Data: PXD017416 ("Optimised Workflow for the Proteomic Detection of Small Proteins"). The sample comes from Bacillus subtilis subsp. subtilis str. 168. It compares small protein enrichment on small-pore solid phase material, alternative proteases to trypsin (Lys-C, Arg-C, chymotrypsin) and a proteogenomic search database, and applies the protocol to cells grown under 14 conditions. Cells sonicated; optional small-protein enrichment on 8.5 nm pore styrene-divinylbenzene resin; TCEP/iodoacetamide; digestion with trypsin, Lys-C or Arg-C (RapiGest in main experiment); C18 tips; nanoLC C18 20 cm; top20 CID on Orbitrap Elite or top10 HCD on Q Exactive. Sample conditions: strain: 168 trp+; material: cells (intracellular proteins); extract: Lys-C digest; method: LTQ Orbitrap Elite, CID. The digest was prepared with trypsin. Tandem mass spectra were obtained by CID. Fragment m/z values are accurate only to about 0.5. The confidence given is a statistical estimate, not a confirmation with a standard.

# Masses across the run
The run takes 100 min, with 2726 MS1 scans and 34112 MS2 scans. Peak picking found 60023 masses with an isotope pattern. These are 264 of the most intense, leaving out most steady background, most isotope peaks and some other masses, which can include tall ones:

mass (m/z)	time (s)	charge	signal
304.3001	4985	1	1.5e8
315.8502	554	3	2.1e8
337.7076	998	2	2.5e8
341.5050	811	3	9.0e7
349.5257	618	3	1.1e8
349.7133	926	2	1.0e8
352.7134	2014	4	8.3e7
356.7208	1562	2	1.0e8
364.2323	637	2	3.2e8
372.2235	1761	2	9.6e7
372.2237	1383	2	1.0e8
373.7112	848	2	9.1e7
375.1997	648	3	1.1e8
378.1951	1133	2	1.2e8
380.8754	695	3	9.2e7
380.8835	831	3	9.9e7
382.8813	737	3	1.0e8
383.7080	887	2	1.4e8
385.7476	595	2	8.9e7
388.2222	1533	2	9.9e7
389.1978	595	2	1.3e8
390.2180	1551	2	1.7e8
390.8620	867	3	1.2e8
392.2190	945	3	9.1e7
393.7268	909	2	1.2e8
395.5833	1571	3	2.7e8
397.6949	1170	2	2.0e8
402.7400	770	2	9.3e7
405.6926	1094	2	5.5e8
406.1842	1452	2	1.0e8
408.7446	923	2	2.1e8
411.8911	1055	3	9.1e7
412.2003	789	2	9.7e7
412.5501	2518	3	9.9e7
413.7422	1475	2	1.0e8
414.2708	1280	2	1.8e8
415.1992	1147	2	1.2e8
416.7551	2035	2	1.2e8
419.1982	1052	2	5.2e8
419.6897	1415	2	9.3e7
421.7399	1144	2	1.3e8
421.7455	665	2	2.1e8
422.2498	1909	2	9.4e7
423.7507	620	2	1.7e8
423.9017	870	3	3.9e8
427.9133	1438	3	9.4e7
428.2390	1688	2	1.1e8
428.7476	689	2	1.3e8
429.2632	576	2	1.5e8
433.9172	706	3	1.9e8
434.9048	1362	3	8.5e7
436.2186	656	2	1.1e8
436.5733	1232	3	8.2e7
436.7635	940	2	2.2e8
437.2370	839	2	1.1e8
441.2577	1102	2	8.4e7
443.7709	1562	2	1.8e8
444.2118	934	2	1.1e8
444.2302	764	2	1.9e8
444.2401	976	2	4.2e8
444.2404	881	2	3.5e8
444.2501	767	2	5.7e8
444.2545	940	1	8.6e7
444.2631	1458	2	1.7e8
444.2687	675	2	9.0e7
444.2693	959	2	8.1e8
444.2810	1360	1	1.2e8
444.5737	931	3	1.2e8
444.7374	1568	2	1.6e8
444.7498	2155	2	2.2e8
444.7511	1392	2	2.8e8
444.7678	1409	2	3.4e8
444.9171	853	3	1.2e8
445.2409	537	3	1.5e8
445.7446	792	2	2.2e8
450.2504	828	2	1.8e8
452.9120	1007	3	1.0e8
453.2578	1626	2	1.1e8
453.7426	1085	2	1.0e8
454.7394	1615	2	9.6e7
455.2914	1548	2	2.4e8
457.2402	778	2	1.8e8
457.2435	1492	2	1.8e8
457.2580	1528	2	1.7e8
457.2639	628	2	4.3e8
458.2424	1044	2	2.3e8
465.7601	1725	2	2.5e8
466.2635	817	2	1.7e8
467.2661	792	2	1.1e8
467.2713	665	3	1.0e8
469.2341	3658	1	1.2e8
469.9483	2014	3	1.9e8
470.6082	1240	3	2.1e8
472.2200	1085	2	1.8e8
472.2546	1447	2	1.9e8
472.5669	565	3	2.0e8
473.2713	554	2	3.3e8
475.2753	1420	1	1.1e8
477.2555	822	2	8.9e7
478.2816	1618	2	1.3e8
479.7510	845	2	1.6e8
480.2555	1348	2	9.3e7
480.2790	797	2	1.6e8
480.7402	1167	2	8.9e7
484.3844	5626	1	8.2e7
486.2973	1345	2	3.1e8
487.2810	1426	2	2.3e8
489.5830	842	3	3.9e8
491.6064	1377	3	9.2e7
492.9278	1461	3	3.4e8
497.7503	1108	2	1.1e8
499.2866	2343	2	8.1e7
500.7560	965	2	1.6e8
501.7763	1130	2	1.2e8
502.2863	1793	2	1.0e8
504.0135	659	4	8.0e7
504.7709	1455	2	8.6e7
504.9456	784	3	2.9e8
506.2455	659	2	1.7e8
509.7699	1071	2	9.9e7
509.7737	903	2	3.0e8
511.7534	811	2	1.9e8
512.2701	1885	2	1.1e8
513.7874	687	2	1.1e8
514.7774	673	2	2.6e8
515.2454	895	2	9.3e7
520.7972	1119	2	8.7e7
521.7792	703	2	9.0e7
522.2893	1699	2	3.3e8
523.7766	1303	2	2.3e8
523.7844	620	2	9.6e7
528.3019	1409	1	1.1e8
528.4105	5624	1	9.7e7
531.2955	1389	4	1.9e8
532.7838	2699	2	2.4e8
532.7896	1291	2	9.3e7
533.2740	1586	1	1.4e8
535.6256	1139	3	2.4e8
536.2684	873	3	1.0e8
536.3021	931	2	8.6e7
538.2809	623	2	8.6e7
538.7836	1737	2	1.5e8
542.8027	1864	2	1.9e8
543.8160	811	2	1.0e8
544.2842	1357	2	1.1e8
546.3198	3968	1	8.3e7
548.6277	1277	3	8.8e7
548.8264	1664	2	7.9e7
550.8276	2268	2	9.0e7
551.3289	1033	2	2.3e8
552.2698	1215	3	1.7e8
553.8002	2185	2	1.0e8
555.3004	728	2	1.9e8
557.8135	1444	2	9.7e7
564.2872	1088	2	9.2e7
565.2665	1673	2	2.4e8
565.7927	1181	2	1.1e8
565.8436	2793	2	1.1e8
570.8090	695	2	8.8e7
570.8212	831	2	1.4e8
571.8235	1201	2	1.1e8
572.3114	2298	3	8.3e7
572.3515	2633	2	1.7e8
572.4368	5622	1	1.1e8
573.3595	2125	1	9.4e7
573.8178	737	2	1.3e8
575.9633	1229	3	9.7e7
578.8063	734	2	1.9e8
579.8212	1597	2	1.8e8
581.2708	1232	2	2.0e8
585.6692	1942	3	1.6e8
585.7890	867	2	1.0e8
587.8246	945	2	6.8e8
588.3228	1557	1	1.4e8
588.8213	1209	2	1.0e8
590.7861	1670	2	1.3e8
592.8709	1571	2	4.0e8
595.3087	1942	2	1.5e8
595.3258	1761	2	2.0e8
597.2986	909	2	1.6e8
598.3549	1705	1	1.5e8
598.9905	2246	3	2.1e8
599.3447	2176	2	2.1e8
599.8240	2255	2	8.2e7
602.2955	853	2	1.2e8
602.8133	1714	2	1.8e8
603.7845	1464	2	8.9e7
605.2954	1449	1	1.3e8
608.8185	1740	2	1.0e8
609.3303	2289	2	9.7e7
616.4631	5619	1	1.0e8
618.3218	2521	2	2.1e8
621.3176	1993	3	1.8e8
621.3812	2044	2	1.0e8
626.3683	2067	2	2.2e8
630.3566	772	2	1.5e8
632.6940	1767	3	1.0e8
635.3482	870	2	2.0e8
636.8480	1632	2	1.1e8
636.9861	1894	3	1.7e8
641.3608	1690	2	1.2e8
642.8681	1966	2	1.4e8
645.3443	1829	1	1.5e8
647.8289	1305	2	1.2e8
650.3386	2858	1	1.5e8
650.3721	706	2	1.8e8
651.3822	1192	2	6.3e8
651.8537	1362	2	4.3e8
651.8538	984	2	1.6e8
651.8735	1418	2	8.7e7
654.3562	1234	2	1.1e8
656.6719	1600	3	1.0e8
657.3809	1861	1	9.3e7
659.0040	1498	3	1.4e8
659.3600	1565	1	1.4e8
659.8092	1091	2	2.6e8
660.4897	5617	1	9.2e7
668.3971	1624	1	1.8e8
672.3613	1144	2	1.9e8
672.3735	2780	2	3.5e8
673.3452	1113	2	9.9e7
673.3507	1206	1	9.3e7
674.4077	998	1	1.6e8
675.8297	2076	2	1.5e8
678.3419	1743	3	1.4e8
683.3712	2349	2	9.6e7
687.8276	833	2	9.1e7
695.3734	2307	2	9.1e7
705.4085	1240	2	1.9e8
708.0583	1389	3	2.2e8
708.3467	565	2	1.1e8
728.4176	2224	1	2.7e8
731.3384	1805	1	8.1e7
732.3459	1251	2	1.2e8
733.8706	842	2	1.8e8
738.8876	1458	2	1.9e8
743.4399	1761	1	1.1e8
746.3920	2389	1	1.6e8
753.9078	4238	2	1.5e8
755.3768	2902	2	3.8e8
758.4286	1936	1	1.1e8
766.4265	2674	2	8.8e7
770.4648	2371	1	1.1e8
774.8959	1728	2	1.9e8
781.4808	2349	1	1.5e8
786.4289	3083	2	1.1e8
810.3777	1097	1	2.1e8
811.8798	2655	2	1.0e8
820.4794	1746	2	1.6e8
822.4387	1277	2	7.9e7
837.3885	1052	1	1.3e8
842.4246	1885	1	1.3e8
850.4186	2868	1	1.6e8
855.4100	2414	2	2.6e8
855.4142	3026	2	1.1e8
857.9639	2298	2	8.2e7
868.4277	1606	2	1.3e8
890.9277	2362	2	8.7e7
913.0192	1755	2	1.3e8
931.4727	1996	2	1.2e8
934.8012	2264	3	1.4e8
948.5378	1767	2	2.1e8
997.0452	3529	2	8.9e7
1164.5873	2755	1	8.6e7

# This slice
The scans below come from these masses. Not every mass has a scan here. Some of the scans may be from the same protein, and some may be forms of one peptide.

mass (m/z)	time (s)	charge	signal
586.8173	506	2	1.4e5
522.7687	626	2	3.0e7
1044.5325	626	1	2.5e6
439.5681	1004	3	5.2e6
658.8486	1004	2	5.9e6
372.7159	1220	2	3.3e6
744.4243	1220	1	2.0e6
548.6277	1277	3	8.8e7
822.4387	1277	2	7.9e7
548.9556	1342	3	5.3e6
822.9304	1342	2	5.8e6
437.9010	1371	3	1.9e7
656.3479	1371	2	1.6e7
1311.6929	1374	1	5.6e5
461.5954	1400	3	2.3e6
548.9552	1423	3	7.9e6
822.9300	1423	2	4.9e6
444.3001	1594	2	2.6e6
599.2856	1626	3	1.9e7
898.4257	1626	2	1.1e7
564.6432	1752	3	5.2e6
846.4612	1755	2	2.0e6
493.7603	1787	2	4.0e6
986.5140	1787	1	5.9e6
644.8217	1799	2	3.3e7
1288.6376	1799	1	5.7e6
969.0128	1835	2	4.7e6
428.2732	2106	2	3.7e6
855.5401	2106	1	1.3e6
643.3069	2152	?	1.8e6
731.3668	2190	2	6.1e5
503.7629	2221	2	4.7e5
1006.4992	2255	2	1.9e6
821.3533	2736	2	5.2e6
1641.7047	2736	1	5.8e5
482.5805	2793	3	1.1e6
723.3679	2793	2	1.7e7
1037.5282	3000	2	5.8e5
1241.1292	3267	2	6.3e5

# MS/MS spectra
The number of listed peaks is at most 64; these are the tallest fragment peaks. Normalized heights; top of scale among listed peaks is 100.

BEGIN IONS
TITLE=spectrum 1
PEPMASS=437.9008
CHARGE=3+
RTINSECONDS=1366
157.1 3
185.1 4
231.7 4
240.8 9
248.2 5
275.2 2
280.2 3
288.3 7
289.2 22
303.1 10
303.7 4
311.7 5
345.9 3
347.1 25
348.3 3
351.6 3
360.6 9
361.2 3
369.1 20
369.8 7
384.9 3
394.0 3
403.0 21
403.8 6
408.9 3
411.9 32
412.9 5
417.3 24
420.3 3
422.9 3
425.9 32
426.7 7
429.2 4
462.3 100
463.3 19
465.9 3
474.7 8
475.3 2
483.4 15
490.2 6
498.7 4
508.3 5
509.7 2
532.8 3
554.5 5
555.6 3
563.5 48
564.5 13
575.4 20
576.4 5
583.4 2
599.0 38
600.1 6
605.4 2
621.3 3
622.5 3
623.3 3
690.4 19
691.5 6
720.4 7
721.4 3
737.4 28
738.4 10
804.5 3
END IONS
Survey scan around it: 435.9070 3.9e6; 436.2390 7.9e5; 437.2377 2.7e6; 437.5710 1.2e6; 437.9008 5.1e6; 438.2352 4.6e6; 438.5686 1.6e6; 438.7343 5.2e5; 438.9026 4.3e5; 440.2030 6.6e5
Interpreted peaks: 462.3 (y4); 425.9 (b8++); 737.4 (b7); 347.1 (y3); 403.0 (y7++); 575.4 (y5); 369.1 (b7++); 463.3 (y4 isotope); 690.4 (y6); 483.4 (b9++); 738.4 (b7 isotope); 490.2 (b5-H2O); 691.5 (y6 isotope); 248.2 (y2); 576.4 (y5 isotope); 508.3 (b5); 311.7 (b6++); 185.1 (b2); 622.5 (b6); 804.5 (y7); 532.8 (b10++); 583.4 (b11++)
Call: ALHSVNDLDVTK
Estimated confidence: 99%

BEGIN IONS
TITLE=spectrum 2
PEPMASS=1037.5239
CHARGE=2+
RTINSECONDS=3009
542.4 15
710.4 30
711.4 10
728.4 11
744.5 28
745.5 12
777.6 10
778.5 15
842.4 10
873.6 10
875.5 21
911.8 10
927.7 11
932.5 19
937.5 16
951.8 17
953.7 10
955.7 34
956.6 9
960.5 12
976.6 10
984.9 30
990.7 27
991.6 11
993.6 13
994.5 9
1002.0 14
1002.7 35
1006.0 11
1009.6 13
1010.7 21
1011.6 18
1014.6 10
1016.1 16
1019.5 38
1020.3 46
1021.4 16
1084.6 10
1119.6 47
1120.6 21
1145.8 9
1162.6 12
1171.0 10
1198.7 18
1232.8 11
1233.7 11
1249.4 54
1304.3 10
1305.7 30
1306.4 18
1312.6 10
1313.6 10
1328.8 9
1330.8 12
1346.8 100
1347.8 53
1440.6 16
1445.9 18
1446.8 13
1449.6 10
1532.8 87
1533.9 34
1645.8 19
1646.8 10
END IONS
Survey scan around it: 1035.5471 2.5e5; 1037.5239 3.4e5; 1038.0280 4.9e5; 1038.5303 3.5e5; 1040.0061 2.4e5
Interpreted peaks: 1346.8 (y13); 1532.8 (y15); 1347.8 (y13 isotope); 1119.6 (y11); 1533.9 (y15 isotope); 955.7 (b9); 710.4 (b7-H2O); 744.5 (y8); 990.7 (y10); 875.5 (y9); 1120.6 (y11 isotope); 1645.8 (y16); 1445.9 (y14); 951.8 (y18++); 937.5 (b9-H2O); 542.4 (b5); 1446.8 (y14 isotope); 1330.8 (b12); 745.5 (y8 isotope); 991.6 (y10 isotope); 728.4 (b7); 1232.8 (y12); 842.4 (b8); 1646.8 (y16 isotope); 1084.6 (b10); 1312.6 (b12-H2O); 1328.8 (y13-H2O); 956.6 (b9 isotope)
Call: ATQQISVNIEDMGADALGIK
Estimated confidence: 99%

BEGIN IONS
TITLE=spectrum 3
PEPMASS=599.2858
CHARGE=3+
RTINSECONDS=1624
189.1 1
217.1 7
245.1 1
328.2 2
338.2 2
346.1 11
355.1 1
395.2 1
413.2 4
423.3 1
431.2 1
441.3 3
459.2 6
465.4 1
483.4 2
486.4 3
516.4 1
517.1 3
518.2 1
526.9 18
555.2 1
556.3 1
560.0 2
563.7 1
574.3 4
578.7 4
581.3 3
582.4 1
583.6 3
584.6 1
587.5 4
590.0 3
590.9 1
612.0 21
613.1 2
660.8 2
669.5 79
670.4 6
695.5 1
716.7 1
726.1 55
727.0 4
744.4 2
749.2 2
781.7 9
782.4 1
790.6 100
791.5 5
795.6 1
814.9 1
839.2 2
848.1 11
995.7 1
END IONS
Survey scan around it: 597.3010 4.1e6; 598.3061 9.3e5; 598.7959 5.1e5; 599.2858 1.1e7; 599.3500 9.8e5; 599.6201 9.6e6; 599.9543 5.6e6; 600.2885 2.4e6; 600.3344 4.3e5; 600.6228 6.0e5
Interpreted peaks: 790.6 (y14++); 669.5 (y12++); 726.1 (y13++); 612.0 (y11++); 526.9 (y9++); 848.1 (y15++); 346.1 (b3); 781.7 (y14-H2O++); 217.1 (b2); 459.2 (b4); 574.3 (b5); 583.6 (y10++); 441.3 (b4-H2O); 328.2 (b3-H2O); 744.4 (b7); 483.4 (y8++)
Call: TDEIDGISNRTEFNGK
Estimated confidence: 99%

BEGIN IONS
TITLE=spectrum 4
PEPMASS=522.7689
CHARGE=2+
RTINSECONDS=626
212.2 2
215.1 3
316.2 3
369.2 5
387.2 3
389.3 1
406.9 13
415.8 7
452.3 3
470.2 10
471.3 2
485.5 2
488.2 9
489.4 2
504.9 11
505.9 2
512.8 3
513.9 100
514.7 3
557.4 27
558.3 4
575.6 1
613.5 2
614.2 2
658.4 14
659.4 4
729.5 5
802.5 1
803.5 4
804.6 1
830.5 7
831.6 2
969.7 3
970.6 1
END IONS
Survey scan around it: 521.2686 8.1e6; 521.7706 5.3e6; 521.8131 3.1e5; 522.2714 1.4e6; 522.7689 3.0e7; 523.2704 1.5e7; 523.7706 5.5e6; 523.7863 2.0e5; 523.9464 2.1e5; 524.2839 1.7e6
Interpreted peaks: 513.9 (precursor-H2O++); 557.4 (y5); 658.4 (y6); 406.9 (y8-H2O++); 470.2 (b5-H2O); 488.2 (b5); 415.8 (y8++); 830.5 (y8); 729.5 (y7); 369.2 (b4-H2O); 558.3 (y5 isotope); 659.4 (y6 isotope); 387.2 (b4); 215.1 (b2); 316.2 (b3); 489.4 (b5 isotope); 471.3 (b5-H2O isotope); 831.6 (y8 isotope); 389.3 (y3)
Call: VDTATPANQK
Estimated confidence: 99%

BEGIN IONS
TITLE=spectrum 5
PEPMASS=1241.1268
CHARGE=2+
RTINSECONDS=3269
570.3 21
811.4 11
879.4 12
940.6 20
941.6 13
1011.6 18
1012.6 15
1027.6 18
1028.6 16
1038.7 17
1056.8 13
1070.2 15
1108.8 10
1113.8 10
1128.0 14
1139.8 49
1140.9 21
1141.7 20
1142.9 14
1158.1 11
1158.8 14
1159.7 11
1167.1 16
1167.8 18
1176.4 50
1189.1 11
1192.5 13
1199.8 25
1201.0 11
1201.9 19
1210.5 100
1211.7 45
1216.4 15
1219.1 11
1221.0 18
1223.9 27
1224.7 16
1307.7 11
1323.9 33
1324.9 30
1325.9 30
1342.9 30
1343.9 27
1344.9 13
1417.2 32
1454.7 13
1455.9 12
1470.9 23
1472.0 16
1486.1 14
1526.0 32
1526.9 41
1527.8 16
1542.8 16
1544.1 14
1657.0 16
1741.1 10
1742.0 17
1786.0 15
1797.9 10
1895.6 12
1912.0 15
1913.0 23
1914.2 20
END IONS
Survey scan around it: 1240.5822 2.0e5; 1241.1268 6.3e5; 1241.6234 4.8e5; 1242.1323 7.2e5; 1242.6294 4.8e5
Interpreted peaks: 1210.5 (y11); 1139.8 (y10); 1211.7 (y11 isotope); 1323.9 (y12); 1526.0 (y14); 1325.9 (b13-NH3); 1342.9 (b13); 1324.9 (y12 isotope); 1343.9 (b13 isotope); 1470.9 (b14); 1140.9 (y10 isotope); 570.3 (y5); 940.6 (y8); 1027.6 (b10); 1011.6 (y9); 1472.0 (b14 isotope); 1912.0 (b18); 1012.6 (y9 isotope); 1158.8 (b11); 941.6 (y8 isotope); 1454.7 (y13); 811.4 (b8-NH3); 1159.7 (b11 isotope); 1741.1 (y16)
Call: NNILSQASQAMLAQANQQPQNVL
Estimated confidence: 90%

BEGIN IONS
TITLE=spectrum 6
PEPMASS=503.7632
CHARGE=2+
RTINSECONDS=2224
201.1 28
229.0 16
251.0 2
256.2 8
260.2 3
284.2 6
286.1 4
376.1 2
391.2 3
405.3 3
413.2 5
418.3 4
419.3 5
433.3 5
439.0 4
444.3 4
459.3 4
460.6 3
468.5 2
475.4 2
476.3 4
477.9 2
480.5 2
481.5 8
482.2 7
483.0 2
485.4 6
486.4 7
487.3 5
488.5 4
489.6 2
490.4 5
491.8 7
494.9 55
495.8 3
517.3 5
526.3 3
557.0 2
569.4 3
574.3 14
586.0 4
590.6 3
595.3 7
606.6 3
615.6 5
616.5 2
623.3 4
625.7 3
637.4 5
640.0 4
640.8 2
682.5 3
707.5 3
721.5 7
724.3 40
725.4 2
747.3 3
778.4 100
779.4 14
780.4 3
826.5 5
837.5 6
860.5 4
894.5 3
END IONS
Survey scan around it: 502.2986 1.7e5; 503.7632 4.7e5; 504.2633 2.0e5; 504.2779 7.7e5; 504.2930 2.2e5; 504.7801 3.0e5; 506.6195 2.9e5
Interpreted peaks: 778.4 (y7); 494.9 (precursor-H2O++); 201.1 (a2); 229.0 (b2); 574.3 (y5); 779.4 (y7 isotope); 721.5 (y6); 433.3 (b4); 459.3 (y4); 286.1 (b3); 860.5 (b8); 747.3 (b7); 260.2 (y2)
Call: DIGFDAQLK
Estimated confidence: 99%

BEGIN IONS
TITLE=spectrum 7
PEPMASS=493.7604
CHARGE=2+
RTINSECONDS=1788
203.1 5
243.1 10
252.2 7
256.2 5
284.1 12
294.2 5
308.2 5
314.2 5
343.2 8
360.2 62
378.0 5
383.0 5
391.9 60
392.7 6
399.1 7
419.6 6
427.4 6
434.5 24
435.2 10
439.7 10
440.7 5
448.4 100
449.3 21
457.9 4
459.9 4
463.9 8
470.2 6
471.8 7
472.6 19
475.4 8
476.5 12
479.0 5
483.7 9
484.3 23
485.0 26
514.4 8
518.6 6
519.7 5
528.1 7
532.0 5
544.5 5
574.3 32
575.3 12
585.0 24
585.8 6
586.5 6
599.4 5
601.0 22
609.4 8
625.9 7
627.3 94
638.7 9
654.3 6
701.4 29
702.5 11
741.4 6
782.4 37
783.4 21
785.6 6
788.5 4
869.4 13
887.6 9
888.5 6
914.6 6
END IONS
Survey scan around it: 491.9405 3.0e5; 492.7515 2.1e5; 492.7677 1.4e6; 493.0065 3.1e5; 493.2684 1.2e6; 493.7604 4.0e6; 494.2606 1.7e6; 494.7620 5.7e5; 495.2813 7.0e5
Interpreted peaks: 627.3 (b6); 360.2 (y3); 485.0 (precursor-H2O++); 869.4 (b8); 887.6 (y8); 343.2 (y3-NH3); 514.4 (b5); 609.4 (b6-H2O); 888.5 (y8 isotope); 741.4 (b7); 544.5 (y5); 314.2 (b3); 599.4 (a6); 788.5 (y7)
Call: VVDEAINQV
Estimated confidence: 99%

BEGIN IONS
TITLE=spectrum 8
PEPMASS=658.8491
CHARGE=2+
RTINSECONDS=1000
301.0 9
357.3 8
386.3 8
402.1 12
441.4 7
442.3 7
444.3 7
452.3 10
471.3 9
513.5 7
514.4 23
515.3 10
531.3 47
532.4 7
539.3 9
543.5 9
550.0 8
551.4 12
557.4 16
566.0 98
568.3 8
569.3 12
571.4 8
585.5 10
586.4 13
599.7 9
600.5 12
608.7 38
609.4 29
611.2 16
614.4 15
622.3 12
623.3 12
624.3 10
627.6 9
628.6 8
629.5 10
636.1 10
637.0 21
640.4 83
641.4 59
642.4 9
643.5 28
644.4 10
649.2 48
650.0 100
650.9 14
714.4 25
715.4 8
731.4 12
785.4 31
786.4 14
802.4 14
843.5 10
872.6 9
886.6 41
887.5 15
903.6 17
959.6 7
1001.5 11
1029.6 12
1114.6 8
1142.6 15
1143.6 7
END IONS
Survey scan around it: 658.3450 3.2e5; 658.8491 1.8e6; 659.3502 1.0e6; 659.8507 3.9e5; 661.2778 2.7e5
Interpreted peaks: 650.0 (precursor-H2O++); 566.0 (y10++); 531.3 (y4); 714.4 (y6-NH3); 514.4 (y4-NH3); 903.6 (y8); 1142.6 (b11); 802.4 (y7); 586.4 (b6); 569.3 (b6-NH3); 402.1 (y7++); 1029.6 (b10); 731.4 (y6); 1001.5 (a10); 452.3 (y8++); 301.0 (b3); 568.3 (b6-H2O); 1114.6 (a11); 715.4 (y6-NH3 isotope); 386.3 (a4); 532.4 (y4 isotope); 444.3 (y3); 1143.6 (b11 isotope)
Call: GENLTAAESRIR
Estimated confidence: 99%

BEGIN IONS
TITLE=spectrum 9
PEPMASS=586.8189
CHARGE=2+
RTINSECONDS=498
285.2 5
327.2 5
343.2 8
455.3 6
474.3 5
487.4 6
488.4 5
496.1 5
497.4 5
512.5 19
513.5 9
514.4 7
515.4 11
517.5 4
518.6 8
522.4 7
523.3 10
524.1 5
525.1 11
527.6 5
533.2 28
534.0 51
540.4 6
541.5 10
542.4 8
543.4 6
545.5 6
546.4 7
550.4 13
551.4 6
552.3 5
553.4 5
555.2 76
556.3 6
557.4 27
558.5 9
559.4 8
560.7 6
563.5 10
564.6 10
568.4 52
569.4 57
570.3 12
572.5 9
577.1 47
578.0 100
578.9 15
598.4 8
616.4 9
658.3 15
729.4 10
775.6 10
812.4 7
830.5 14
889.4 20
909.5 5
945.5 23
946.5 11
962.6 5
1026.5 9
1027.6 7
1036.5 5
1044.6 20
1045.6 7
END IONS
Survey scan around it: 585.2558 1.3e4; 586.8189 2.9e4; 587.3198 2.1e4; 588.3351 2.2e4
Relative to scan 4, the neutral mass is about 128.10 Da heavier. The peaks in common include scan 4's y5, y6, y7 and y8. Shifted by that mass: that scan's b2 to 343.2 (b3 here), b4 to 515.4 (b5 here), b5 to 616.4 (b6 here).
Interpreted peaks: 578.0 (precursor-H2O++); 557.4 (y5); 945.5 (y9); 1044.6 (y10); 658.3 (y6); 830.5 (y8); 515.4 (b5); 946.5 (y9 isotope); 729.4 (y7); 1026.5 (b10); 616.4 (b6); 558.5 (y5 isotope); 343.2 (b3); 598.4 (b6-H2O); 1045.6 (y10 isotope); 487.4 (a5); 540.4 (y5-NH3); 497.4 (b5-H2O)
Call: KVDTATPANQK
Estimated confidence: 99%

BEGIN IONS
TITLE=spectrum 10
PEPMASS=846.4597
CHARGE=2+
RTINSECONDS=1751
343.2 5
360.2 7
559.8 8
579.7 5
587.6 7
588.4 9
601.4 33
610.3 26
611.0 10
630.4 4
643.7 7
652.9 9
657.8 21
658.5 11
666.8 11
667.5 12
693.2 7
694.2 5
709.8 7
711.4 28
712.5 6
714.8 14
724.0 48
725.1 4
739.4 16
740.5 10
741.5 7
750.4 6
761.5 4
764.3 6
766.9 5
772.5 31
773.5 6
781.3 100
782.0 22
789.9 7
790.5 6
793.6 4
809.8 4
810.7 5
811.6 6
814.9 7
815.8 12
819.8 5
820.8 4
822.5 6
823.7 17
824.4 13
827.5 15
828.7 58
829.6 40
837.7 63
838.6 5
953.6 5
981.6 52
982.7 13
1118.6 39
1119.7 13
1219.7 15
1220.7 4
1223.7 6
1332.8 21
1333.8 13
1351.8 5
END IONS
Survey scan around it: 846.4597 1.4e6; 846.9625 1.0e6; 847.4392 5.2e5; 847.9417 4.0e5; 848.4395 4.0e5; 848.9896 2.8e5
Interpreted peaks: 781.3 (b14++ or y14-H2O++); 837.7 (precursor-H2O++); 981.6 (b9); 724.0 (b13++); 1118.6 (b10); 711.4 (y6); 610.3 (b11++); 1332.8 (b12); 739.4 (b7); 1219.7 (b11); 982.7 (b9 isotope); 1119.7 (b10 isotope); 740.5 (b7 isotope); 789.9 (y14++); 360.2 (y3); 712.5 (y6 isotope); 822.5 (y7-H2O); 1223.7 (y10); 343.2 (y3-NH3); 1351.8 (y11); 761.5 (y13++); 1220.7 (b11 isotope)
Call: LGAVQNRLEHTINNL
Estimated confidence: 99%

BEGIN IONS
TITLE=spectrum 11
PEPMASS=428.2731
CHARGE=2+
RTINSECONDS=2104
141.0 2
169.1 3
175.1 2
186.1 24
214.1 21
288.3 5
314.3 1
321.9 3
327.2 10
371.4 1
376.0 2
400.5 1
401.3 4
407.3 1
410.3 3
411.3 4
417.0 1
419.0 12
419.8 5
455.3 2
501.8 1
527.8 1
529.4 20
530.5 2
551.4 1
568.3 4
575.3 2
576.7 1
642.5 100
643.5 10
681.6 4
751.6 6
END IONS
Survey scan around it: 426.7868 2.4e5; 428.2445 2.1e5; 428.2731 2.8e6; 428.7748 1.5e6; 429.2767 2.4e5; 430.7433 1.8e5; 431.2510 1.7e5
Interpreted peaks: 642.5 (y5); 186.1 (a2); 214.1 (b2); 529.4 (y4); 419.0 (precursor-H2O++); 643.5 (y5 isotope); 327.2 (b3); 288.3 (y2); 568.3 (b5); 401.3 (y3); 681.6 (b6); 321.9 (y5++); 175.1 (y1); 530.5 (y4 isotope); 455.3 (b4)
Call: NVLQLLR
Estimated confidence: 99%

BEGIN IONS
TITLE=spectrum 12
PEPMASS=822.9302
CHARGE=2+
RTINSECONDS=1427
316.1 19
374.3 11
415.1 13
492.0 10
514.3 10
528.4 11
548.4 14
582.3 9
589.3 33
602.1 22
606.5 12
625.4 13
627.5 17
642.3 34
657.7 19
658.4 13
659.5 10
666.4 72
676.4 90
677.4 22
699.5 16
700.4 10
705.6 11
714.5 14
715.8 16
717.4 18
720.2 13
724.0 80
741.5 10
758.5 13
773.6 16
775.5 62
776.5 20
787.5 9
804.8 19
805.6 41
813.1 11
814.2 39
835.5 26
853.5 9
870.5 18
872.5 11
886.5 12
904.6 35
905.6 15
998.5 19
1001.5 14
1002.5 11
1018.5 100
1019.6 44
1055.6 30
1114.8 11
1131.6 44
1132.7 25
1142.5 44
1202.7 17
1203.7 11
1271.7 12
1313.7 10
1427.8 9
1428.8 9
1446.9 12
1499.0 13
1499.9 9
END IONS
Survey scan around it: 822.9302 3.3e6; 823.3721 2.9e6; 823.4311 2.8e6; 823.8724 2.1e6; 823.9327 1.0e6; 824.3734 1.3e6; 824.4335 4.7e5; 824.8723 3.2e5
Relative to scan 7, this peptide measures about 658.34 Da heavier. The peaks in common include that scan's b5 and b6. Shifted by that mass: that scan's y3 to 1018.5 (y9 here), y5 to 1202.7 (y11 here).
Interpreted peaks: 1018.5 (y9); 676.4 (y6); 724.0 (y13++); 666.4 (y12++); 775.5 (y7); 1131.6 (y10); 1019.6 (y9 isotope); 814.2 (precursor-H2O++); 904.6 (y8); 589.3 (y5); 1132.7 (y10 isotope); 677.4 (y6 isotope); 602.1 (y11++); 776.5 (y7 isotope); 870.5 (b8); 627.5 (b6); 1202.7 (y11); 773.6 (y14++); 905.6 (y8 isotope); 714.5 (b13++); 1001.5 (y9-NH3); 658.4 (y6-H2O); 886.5 (y8-H2O); 1271.7 (b12); 374.3 (y3); 1203.7 (y11 isotope); 1002.5 (y9-NH3 isotope); 1313.7 (y12-H2O); 514.3 (b5); 1427.8 (b13); 1428.8 (b13 isotope)
Call: VVDEAINQ[Deamidated]VSSQRAK
Estimated confidence: 98%

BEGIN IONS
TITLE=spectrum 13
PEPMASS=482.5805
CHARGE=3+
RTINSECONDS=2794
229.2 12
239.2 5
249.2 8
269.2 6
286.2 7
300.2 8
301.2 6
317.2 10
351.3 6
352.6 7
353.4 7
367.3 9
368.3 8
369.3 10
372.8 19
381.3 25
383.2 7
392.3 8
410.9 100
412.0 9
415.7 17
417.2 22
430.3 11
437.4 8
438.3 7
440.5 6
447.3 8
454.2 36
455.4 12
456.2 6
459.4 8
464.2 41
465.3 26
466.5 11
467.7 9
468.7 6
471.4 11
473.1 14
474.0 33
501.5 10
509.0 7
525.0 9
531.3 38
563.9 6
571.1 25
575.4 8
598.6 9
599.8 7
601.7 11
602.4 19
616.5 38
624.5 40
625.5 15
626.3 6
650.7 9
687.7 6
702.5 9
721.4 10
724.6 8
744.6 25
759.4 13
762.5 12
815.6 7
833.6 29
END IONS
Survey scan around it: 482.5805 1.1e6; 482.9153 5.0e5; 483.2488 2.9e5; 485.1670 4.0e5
Interpreted peaks: 464.2 (b9-H2O++); 616.5 (y6); 744.6 (y8); 372.8 (y8++); 415.7 (b8++); 759.4 (b7); 430.3 (y4); 317.2 (y3); 501.5 (y5); 650.7 (b13++); 702.5 (b6); 509.0 (b10++)
Call: VNIEDMGADALGIK
Estimated confidence: 99%

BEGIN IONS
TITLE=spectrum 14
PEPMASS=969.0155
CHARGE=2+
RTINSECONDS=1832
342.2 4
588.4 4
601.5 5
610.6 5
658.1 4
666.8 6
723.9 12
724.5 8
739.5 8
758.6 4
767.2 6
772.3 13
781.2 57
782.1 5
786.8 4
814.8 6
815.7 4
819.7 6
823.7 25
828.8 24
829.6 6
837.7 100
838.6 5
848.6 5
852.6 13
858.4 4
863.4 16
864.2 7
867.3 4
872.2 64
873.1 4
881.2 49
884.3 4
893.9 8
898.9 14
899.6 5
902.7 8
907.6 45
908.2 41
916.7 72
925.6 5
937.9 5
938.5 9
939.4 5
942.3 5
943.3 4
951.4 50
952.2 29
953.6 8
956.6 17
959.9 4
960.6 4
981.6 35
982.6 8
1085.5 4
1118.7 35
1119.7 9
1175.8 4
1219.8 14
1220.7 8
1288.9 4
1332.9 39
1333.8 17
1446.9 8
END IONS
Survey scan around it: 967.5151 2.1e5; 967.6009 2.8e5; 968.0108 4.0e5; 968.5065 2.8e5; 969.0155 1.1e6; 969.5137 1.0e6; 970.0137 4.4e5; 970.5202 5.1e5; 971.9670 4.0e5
Compared with scan 10, this peptide measures about 245.11 Da heavier. Shared peaks include scan 10's b7, b9, b10, b11, b12 and b13++. Moved by the same mass, divided by the ion's charge: that scan's y6 to 956.6 (y9 here), y13++ to 884.3 (y16++ here).
Interpreted peaks: 837.7 (b15++); 916.7 (b17++); 781.2 (b14++); 881.2 (b16++); 1332.9 (b12); 981.6 (b9); 1118.7 (b10); 1333.8 (b12 isotope); 956.6 (y9); 1219.8 (b11); 852.6 (b8); 723.9 (b13++); 1119.7 (b10 isotope); 938.5 (y9-H2O); 1220.7 (b11 isotope); 982.6 (b9 isotope); 953.6 (a9); 739.5 (b7); 1446.9 (b13); 939.4 (y9-H2O isotope); 848.6 (y15++); 1085.5 (y10); 884.3 (y16++); 588.4 (y6-NH3)
Call: LGAVQNRLEHTINNLSAS
Estimated confidence: 99%

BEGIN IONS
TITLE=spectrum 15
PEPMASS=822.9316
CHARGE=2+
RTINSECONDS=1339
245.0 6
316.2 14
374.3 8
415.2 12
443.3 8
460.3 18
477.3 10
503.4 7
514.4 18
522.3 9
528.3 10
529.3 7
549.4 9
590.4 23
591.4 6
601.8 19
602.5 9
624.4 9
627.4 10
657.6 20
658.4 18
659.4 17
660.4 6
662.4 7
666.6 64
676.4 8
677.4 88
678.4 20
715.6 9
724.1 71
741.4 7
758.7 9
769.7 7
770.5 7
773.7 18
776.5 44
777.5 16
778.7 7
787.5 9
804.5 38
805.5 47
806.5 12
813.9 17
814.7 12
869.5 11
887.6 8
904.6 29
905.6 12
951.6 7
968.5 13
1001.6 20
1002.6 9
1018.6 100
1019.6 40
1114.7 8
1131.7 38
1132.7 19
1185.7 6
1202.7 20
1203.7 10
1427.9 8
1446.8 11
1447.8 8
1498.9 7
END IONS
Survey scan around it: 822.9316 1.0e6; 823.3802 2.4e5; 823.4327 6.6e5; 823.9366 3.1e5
Same precursor as scan 12. A modification may sit on another residue here, which would move the fragments between the two sites. Shared peaks include scan 12's y8, y9, y10, y11, y11++, y12++, y13++ and y14++.
Interpreted peaks: 1018.6 (y9); 677.4 (y6); 724.1 (y13++); 666.6 (y12++); 776.5 (y7); 1019.6 (y9 isotope); 1131.7 (y10); 904.6 (y8); 590.4 (y5); 1001.6 (y9-NH3); 678.4 (y6 isotope); 1202.7 (y11); 657.6 (y12-H2O++); 1132.7 (y10 isotope); 601.8 (y11++); 514.4 (b5); 773.7 (y14++); 813.9 (precursor-H2O++); 777.5 (y7 isotope); 968.5 (b9); 415.2 (a4); 905.6 (y8 isotope); 1446.8 (y13); 869.5 (b8); 1203.7 (y11 isotope); 627.4 (b6); 1002.6 (y9-NH3 isotope); 374.3 (y3); 887.6 (y8-NH3); 1427.9 (b13); 1447.8 (y13 isotope); 443.3 (b4); 741.4 (b7); 503.4 (y4); 1498.9 (b14); 951.6 (b9-NH3); 1185.7 (y11-NH3); 591.4 (y5 isotope)
Call: VVDEAINQVSSQ[Deamidated]RAK
Estimated confidence: 98%

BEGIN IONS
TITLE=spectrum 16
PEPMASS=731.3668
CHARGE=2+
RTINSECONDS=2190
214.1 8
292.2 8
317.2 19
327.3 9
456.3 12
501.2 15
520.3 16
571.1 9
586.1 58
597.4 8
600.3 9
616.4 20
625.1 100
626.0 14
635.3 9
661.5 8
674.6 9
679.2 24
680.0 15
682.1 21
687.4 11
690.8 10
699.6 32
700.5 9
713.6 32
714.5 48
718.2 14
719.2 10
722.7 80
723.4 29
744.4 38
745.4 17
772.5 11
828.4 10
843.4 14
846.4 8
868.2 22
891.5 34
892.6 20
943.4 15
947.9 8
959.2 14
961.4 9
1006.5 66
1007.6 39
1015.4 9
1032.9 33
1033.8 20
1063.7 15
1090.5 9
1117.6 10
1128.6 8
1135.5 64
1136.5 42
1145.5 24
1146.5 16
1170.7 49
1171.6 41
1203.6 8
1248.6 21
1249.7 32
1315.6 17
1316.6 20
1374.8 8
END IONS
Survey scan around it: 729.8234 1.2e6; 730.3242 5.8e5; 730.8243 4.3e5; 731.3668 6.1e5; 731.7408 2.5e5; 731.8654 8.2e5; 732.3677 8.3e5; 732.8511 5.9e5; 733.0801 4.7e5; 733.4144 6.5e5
Compared with scan 13, the neutral mass is about 16.00 Da heavier. The peaks in common include that scan's y3, y5, y6 and y8.
Interpreted peaks: 625.1 (y12++); 722.7 (precursor-H2O++); 1006.5 (y10); 1135.5 (y11); 1136.5 (y11 isotope); 1007.6 (y10 isotope); 744.4 (y8); 891.5 (y9); 1145.5 (b11); 1248.6 (y12); 682.1 (y13++); 892.6 (y9 isotope); 616.4 (y6); 317.2 (y3); 1315.6 (b13); 745.4 (y8 isotope); 1146.5 (b11 isotope); 501.2 (y5); 943.4 (b9-H2O); 456.3 (b4); 687.4 (y7); 1117.6 (y11-H2O or a11); 828.4 (b8-H2O); 1015.4 (b10-NH3); 327.3 (b3); 961.4 (b9); 1128.6 (b11-NH3); 846.4 (b8); 214.1 (b2)
Call: VNIEDM[Oxidation]GADALGIK
Estimated confidence: 99%

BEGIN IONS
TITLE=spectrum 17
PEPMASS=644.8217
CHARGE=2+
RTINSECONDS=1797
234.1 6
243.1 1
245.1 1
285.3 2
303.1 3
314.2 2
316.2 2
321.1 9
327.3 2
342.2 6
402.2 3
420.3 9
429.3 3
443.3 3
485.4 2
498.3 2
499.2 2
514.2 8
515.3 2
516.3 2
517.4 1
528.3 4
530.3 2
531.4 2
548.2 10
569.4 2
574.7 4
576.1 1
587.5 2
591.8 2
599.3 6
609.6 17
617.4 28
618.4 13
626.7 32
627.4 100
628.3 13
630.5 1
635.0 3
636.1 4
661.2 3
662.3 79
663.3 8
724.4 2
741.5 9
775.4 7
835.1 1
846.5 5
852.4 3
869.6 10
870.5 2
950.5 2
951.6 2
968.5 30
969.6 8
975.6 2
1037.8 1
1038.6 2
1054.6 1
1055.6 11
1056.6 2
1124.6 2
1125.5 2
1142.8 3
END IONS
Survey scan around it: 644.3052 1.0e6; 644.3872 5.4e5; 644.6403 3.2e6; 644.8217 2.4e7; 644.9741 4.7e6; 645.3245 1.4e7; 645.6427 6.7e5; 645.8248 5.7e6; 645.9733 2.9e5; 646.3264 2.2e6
Compared with scan 7, the neutral mass is about 302.12 Da heavier. Shared peaks include that scan's b5, b6, b7 and b8. Moved by the same mass: that scan's y3 to 662.3 (y6 here), y5 to 846.5 (y8 here).
Interpreted peaks: 627.4 (b6); 662.3 (y6); 968.5 (b9); 628.3 (b6 isotope); 1055.6 (b10); 548.2 (y5); 869.6 (b8); 321.1 (y3); 741.5 (b7); 420.3 (y4); 663.3 (y6 isotope); 969.6 (b9 isotope); 514.2 (b5); 775.4 (y7); 599.3 (a6); 234.1 (y2); 846.5 (y8); 636.1 (precursor-H2O++); 1142.8 (b11); 852.4 (b8-NH3); 402.2 (y4-H2O); 443.3 (b4); 303.1 (y3-H2O); 1038.6 (b10-NH3); 870.5 (b8 isotope); 1056.6 (b10 isotope); 515.3 (b5 isotope)
Call: VVDEAINQVSSQ
Estimated confidence: 99%

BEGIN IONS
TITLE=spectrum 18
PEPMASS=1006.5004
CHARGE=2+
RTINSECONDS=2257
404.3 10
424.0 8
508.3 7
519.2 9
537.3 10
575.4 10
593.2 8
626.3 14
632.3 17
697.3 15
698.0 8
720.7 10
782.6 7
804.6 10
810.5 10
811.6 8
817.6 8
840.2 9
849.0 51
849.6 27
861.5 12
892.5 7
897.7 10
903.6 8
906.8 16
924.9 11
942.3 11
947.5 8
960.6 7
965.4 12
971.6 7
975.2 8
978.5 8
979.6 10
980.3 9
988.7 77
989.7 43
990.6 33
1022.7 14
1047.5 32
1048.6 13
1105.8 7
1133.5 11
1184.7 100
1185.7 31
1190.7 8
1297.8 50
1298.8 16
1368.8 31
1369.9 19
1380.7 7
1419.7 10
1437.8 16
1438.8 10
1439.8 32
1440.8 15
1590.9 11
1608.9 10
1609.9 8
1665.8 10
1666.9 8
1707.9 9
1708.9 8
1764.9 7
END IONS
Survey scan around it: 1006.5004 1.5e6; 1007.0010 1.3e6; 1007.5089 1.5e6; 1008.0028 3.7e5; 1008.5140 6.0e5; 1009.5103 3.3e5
Interpreted peaks: no assignments
Call: none found

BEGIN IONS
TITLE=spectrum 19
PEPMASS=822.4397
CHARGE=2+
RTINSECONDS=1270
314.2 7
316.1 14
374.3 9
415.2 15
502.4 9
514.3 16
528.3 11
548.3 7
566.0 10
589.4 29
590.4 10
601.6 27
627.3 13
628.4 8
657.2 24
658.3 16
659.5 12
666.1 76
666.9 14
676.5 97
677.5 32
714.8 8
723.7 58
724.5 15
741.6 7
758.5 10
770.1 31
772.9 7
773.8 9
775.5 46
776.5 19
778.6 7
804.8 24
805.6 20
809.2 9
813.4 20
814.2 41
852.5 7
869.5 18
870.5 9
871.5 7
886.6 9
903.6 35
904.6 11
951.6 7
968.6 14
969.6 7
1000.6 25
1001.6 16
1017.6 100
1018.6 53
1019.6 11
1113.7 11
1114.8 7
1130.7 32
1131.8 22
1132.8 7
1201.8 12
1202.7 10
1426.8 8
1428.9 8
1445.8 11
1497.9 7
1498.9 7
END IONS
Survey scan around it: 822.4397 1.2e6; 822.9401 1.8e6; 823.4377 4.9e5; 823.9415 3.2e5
Relative to scan 12, this peptide measures about 0.98 Da lighter. The peaks in common include that scan's b6, y3, y5, y6, y7, y11++, y12++ and y13++.
Interpreted peaks: 1017.6 (y9); 676.5 (y6); 666.1 (y12++); 723.7 (y13++); 1018.6 (y9 isotope); 775.5 (y7); 903.6 (y8); 677.5 (y6 isotope); 1130.7 (y10); 589.4 (y5); 601.6 (y11++); 1000.6 (y9-NH3); 1131.8 (y10 isotope); 813.4 (precursor-H2O++); 776.5 (y7 isotope); 869.5 (b8); 1001.6 (y9-NH3 isotope); 514.3 (b5); 968.6 (b9); 627.3 (b6); 1201.8 (y11); 904.6 (y8 isotope); 1113.7 (y10-NH3); 1445.8 (y13); 1202.7 (y11 isotope); 566.0 (y10++); 758.5 (y7-NH3); 590.4 (y5 isotope); 886.6 (y8-NH3); 870.5 (b8 isotope); 502.4 (y4); 374.3 (y3); 1428.9 (y13-NH3); 1426.8 (b13); 741.6 (b7); 969.6 (b9 isotope); 951.6 (b9-NH3); 1114.8 (y10-NH3 isotope); 1498.9 (b14 isotope); 314.2 (b3); 772.9 (y14++); 852.5 (b8-NH3); 1497.9 (b14)
Call: VVDEAINQVSSQRAK
Estimated confidence: 99%

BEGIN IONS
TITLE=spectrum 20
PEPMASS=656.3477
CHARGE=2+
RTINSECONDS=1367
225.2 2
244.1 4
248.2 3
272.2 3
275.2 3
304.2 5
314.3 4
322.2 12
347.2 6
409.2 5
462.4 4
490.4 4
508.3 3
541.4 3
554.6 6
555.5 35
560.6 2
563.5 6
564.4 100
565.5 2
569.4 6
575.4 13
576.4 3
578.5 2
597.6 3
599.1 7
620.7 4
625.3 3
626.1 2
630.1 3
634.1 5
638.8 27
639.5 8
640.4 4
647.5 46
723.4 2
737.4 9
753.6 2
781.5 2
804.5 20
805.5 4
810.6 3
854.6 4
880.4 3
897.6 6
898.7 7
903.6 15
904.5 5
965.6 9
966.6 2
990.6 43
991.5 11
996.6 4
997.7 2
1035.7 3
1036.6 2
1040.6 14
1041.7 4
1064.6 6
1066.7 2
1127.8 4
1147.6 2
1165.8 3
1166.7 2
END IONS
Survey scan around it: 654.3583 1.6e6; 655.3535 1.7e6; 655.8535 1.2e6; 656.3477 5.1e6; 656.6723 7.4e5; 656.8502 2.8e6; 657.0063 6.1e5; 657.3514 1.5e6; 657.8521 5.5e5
The same neutral mass as scan 1, at another charge and at about the same time. The peaks in common include scan 1's b5, b7, y2, y3, y4, y5 and y7.
Interpreted peaks: 564.4 (y10++); 647.5 (precursor-H2O++); 990.6 (y9); 555.5 (y10-H2O++); 804.5 (y7); 903.6 (y8); 575.4 (y5); 322.2 (b3); 991.5 (y9 isotope); 965.6 (b9); 737.4 (b7); 1064.6 (b10); 347.2 (y3); 904.5 (y8 isotope); 304.2 (b3-H2O); 409.2 (b4); 490.4 (b5-H2O); 462.4 (y4); 805.5 (y7 isotope); 1165.8 (b11); 248.2 (y2); 508.3 (b5); 576.4 (y5 isotope); 966.6 (b9 isotope); 1147.6 (b11-H2O); 1166.7 (b11 isotope)
Call: ALHSVNDLDVTK
Estimated confidence: 99%

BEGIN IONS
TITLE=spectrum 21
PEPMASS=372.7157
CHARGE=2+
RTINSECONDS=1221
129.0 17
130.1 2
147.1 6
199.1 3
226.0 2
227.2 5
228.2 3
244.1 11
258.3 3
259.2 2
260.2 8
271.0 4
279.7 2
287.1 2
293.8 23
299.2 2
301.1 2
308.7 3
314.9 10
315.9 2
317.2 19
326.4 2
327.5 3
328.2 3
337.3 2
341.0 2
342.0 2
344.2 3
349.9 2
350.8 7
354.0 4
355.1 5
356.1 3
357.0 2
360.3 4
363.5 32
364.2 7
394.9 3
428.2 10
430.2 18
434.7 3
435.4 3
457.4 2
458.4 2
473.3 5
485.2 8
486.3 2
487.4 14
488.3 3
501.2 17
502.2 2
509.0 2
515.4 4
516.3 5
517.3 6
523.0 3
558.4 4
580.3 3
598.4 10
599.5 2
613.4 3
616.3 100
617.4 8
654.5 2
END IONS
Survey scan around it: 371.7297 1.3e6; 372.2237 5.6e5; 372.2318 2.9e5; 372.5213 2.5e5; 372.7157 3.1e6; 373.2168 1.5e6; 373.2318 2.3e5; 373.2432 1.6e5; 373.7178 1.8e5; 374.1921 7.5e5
Relative to scan 13, the neutral mass is about 701.30 Da lighter. Recurring here: that scan's y3, y4, y5 and y6.
Interpreted peaks: 616.3 (y6); 363.5 (precursor-H2O++); 317.2 (y3); 430.2 (y4); 129.0 (b2); 501.2 (y5); 244.1 (b3); 314.9 (b4); 428.2 (b5); 598.4 (b7); 485.2 (b6); 617.4 (y6 isotope); 260.2 (y2); 147.1 (y1); 580.3 (b7-H2O); 502.2 (y5 isotope); 287.1 (a4); 599.5 (b7 isotope); 486.3 (b6 isotope)
Call: GADALGIK
Estimated confidence: 99%

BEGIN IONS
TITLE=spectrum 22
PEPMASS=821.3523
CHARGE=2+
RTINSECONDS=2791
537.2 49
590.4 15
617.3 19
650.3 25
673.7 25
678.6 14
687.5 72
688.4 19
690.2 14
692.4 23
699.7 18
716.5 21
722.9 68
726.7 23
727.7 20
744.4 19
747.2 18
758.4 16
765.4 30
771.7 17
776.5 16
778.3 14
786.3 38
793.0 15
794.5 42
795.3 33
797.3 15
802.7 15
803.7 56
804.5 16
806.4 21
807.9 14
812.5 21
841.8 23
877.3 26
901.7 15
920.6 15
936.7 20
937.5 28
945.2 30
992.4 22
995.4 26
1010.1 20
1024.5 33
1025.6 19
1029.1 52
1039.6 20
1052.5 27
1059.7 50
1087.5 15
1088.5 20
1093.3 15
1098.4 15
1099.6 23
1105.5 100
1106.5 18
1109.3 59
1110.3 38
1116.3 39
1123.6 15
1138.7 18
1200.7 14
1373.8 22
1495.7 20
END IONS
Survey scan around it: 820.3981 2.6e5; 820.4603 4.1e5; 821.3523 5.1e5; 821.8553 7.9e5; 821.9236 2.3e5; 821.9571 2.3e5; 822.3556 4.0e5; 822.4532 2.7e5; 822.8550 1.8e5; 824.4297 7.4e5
Interpreted peaks: 1105.5 (b11); 537.2 (y5); 765.4 (y7); 937.5 (y9); 1052.5 (y10); 877.3 (b9); 650.3 (y6); 992.4 (b10); 812.5 (precursor-H2O++); 806.4 (b8); 1088.5 (b11-NH3); 1495.7 (b15); 1106.5 (b11 isotope); 1123.6 (y11); 590.4 (b6); 1087.5 (b11-H2O)
Call: FADNAADTADIGFDAQ
Estimated confidence: 99%

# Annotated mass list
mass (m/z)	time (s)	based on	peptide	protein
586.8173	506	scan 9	KVDTATPANQK	hag
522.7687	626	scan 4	VDTATPANQK	hag
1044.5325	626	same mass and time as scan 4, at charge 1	VDTATPANQK	hag
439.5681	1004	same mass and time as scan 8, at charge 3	GENLTAAESRIR	hag
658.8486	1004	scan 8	GENLTAAESRIR	hag
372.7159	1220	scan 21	GADALGIK	hag
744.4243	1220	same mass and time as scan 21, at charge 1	GADALGIK	hag
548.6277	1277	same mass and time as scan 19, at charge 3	VVDEAINQVSSQRAK	hag
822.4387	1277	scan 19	VVDEAINQVSSQRAK	hag
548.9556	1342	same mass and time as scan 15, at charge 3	VVDEAINQVSSQ[Deamidated]RAK	hag
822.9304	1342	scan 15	VVDEAINQVSSQ[Deamidated]RAK	hag
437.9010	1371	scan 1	ALHSVNDLDVTK	hag
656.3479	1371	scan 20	ALHSVNDLDVTK	hag
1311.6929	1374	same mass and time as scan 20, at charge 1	ALHSVNDLDVTK	hag
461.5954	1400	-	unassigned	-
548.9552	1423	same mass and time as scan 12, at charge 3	VVDEAINQ[Deamidated]VSSQRAK	hag
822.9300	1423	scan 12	VVDEAINQ[Deamidated]VSSQRAK	hag
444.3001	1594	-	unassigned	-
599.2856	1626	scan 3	TDEIDGISNRTEFNGK	hag
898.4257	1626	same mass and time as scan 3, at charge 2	TDEIDGISNRTEFNGK	hag
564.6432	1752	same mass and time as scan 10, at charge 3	LGAVQNRLEHTINNL	hag (or a close relative)
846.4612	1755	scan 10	LGAVQNRLEHTINNL	hag (or a close relative)
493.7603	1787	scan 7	VVDEAINQV	hag
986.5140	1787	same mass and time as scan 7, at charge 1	VVDEAINQV	hag
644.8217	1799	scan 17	VVDEAINQVSSQ	hag
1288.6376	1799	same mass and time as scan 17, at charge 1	VVDEAINQVSSQ	hag
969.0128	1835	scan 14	LGAVQNRLEHTINNLSAS	hag
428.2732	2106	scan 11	NVLQLLR	hag (or a close relative)
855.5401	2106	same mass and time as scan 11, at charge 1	NVLQLLR	hag (or a close relative)
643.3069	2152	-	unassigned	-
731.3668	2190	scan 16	VNIEDM[Oxidation]GADALGIK	hag
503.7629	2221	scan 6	DIGFDAQLK	hag
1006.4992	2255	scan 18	unassigned	-
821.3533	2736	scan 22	FADNAADTADIGFDAQ	hag
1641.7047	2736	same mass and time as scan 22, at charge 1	FADNAADTADIGFDAQ	hag
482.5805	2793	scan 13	VNIEDMGADALGIK	hag
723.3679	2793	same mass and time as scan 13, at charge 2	VNIEDMGADALGIK	hag
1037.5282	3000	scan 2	ATQQISVNIEDMGADALGIK	hag
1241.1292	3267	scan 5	NNILSQASQAMLAQANQQPQNVL	hag

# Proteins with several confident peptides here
- Scans 1, 2, 3, 4, 5, 6, 7, 8, 9, 10, 11, 12, 13, 14, 15, 16, 17, 19, 20, 21 and 22: 17 peptides of Flagellin (hag, P02968). These scans cover residues 120-135, 143-153, 163-182, 190-264 and 278-304 of its 304 residues. 2 of the peptides could also come from a close relative.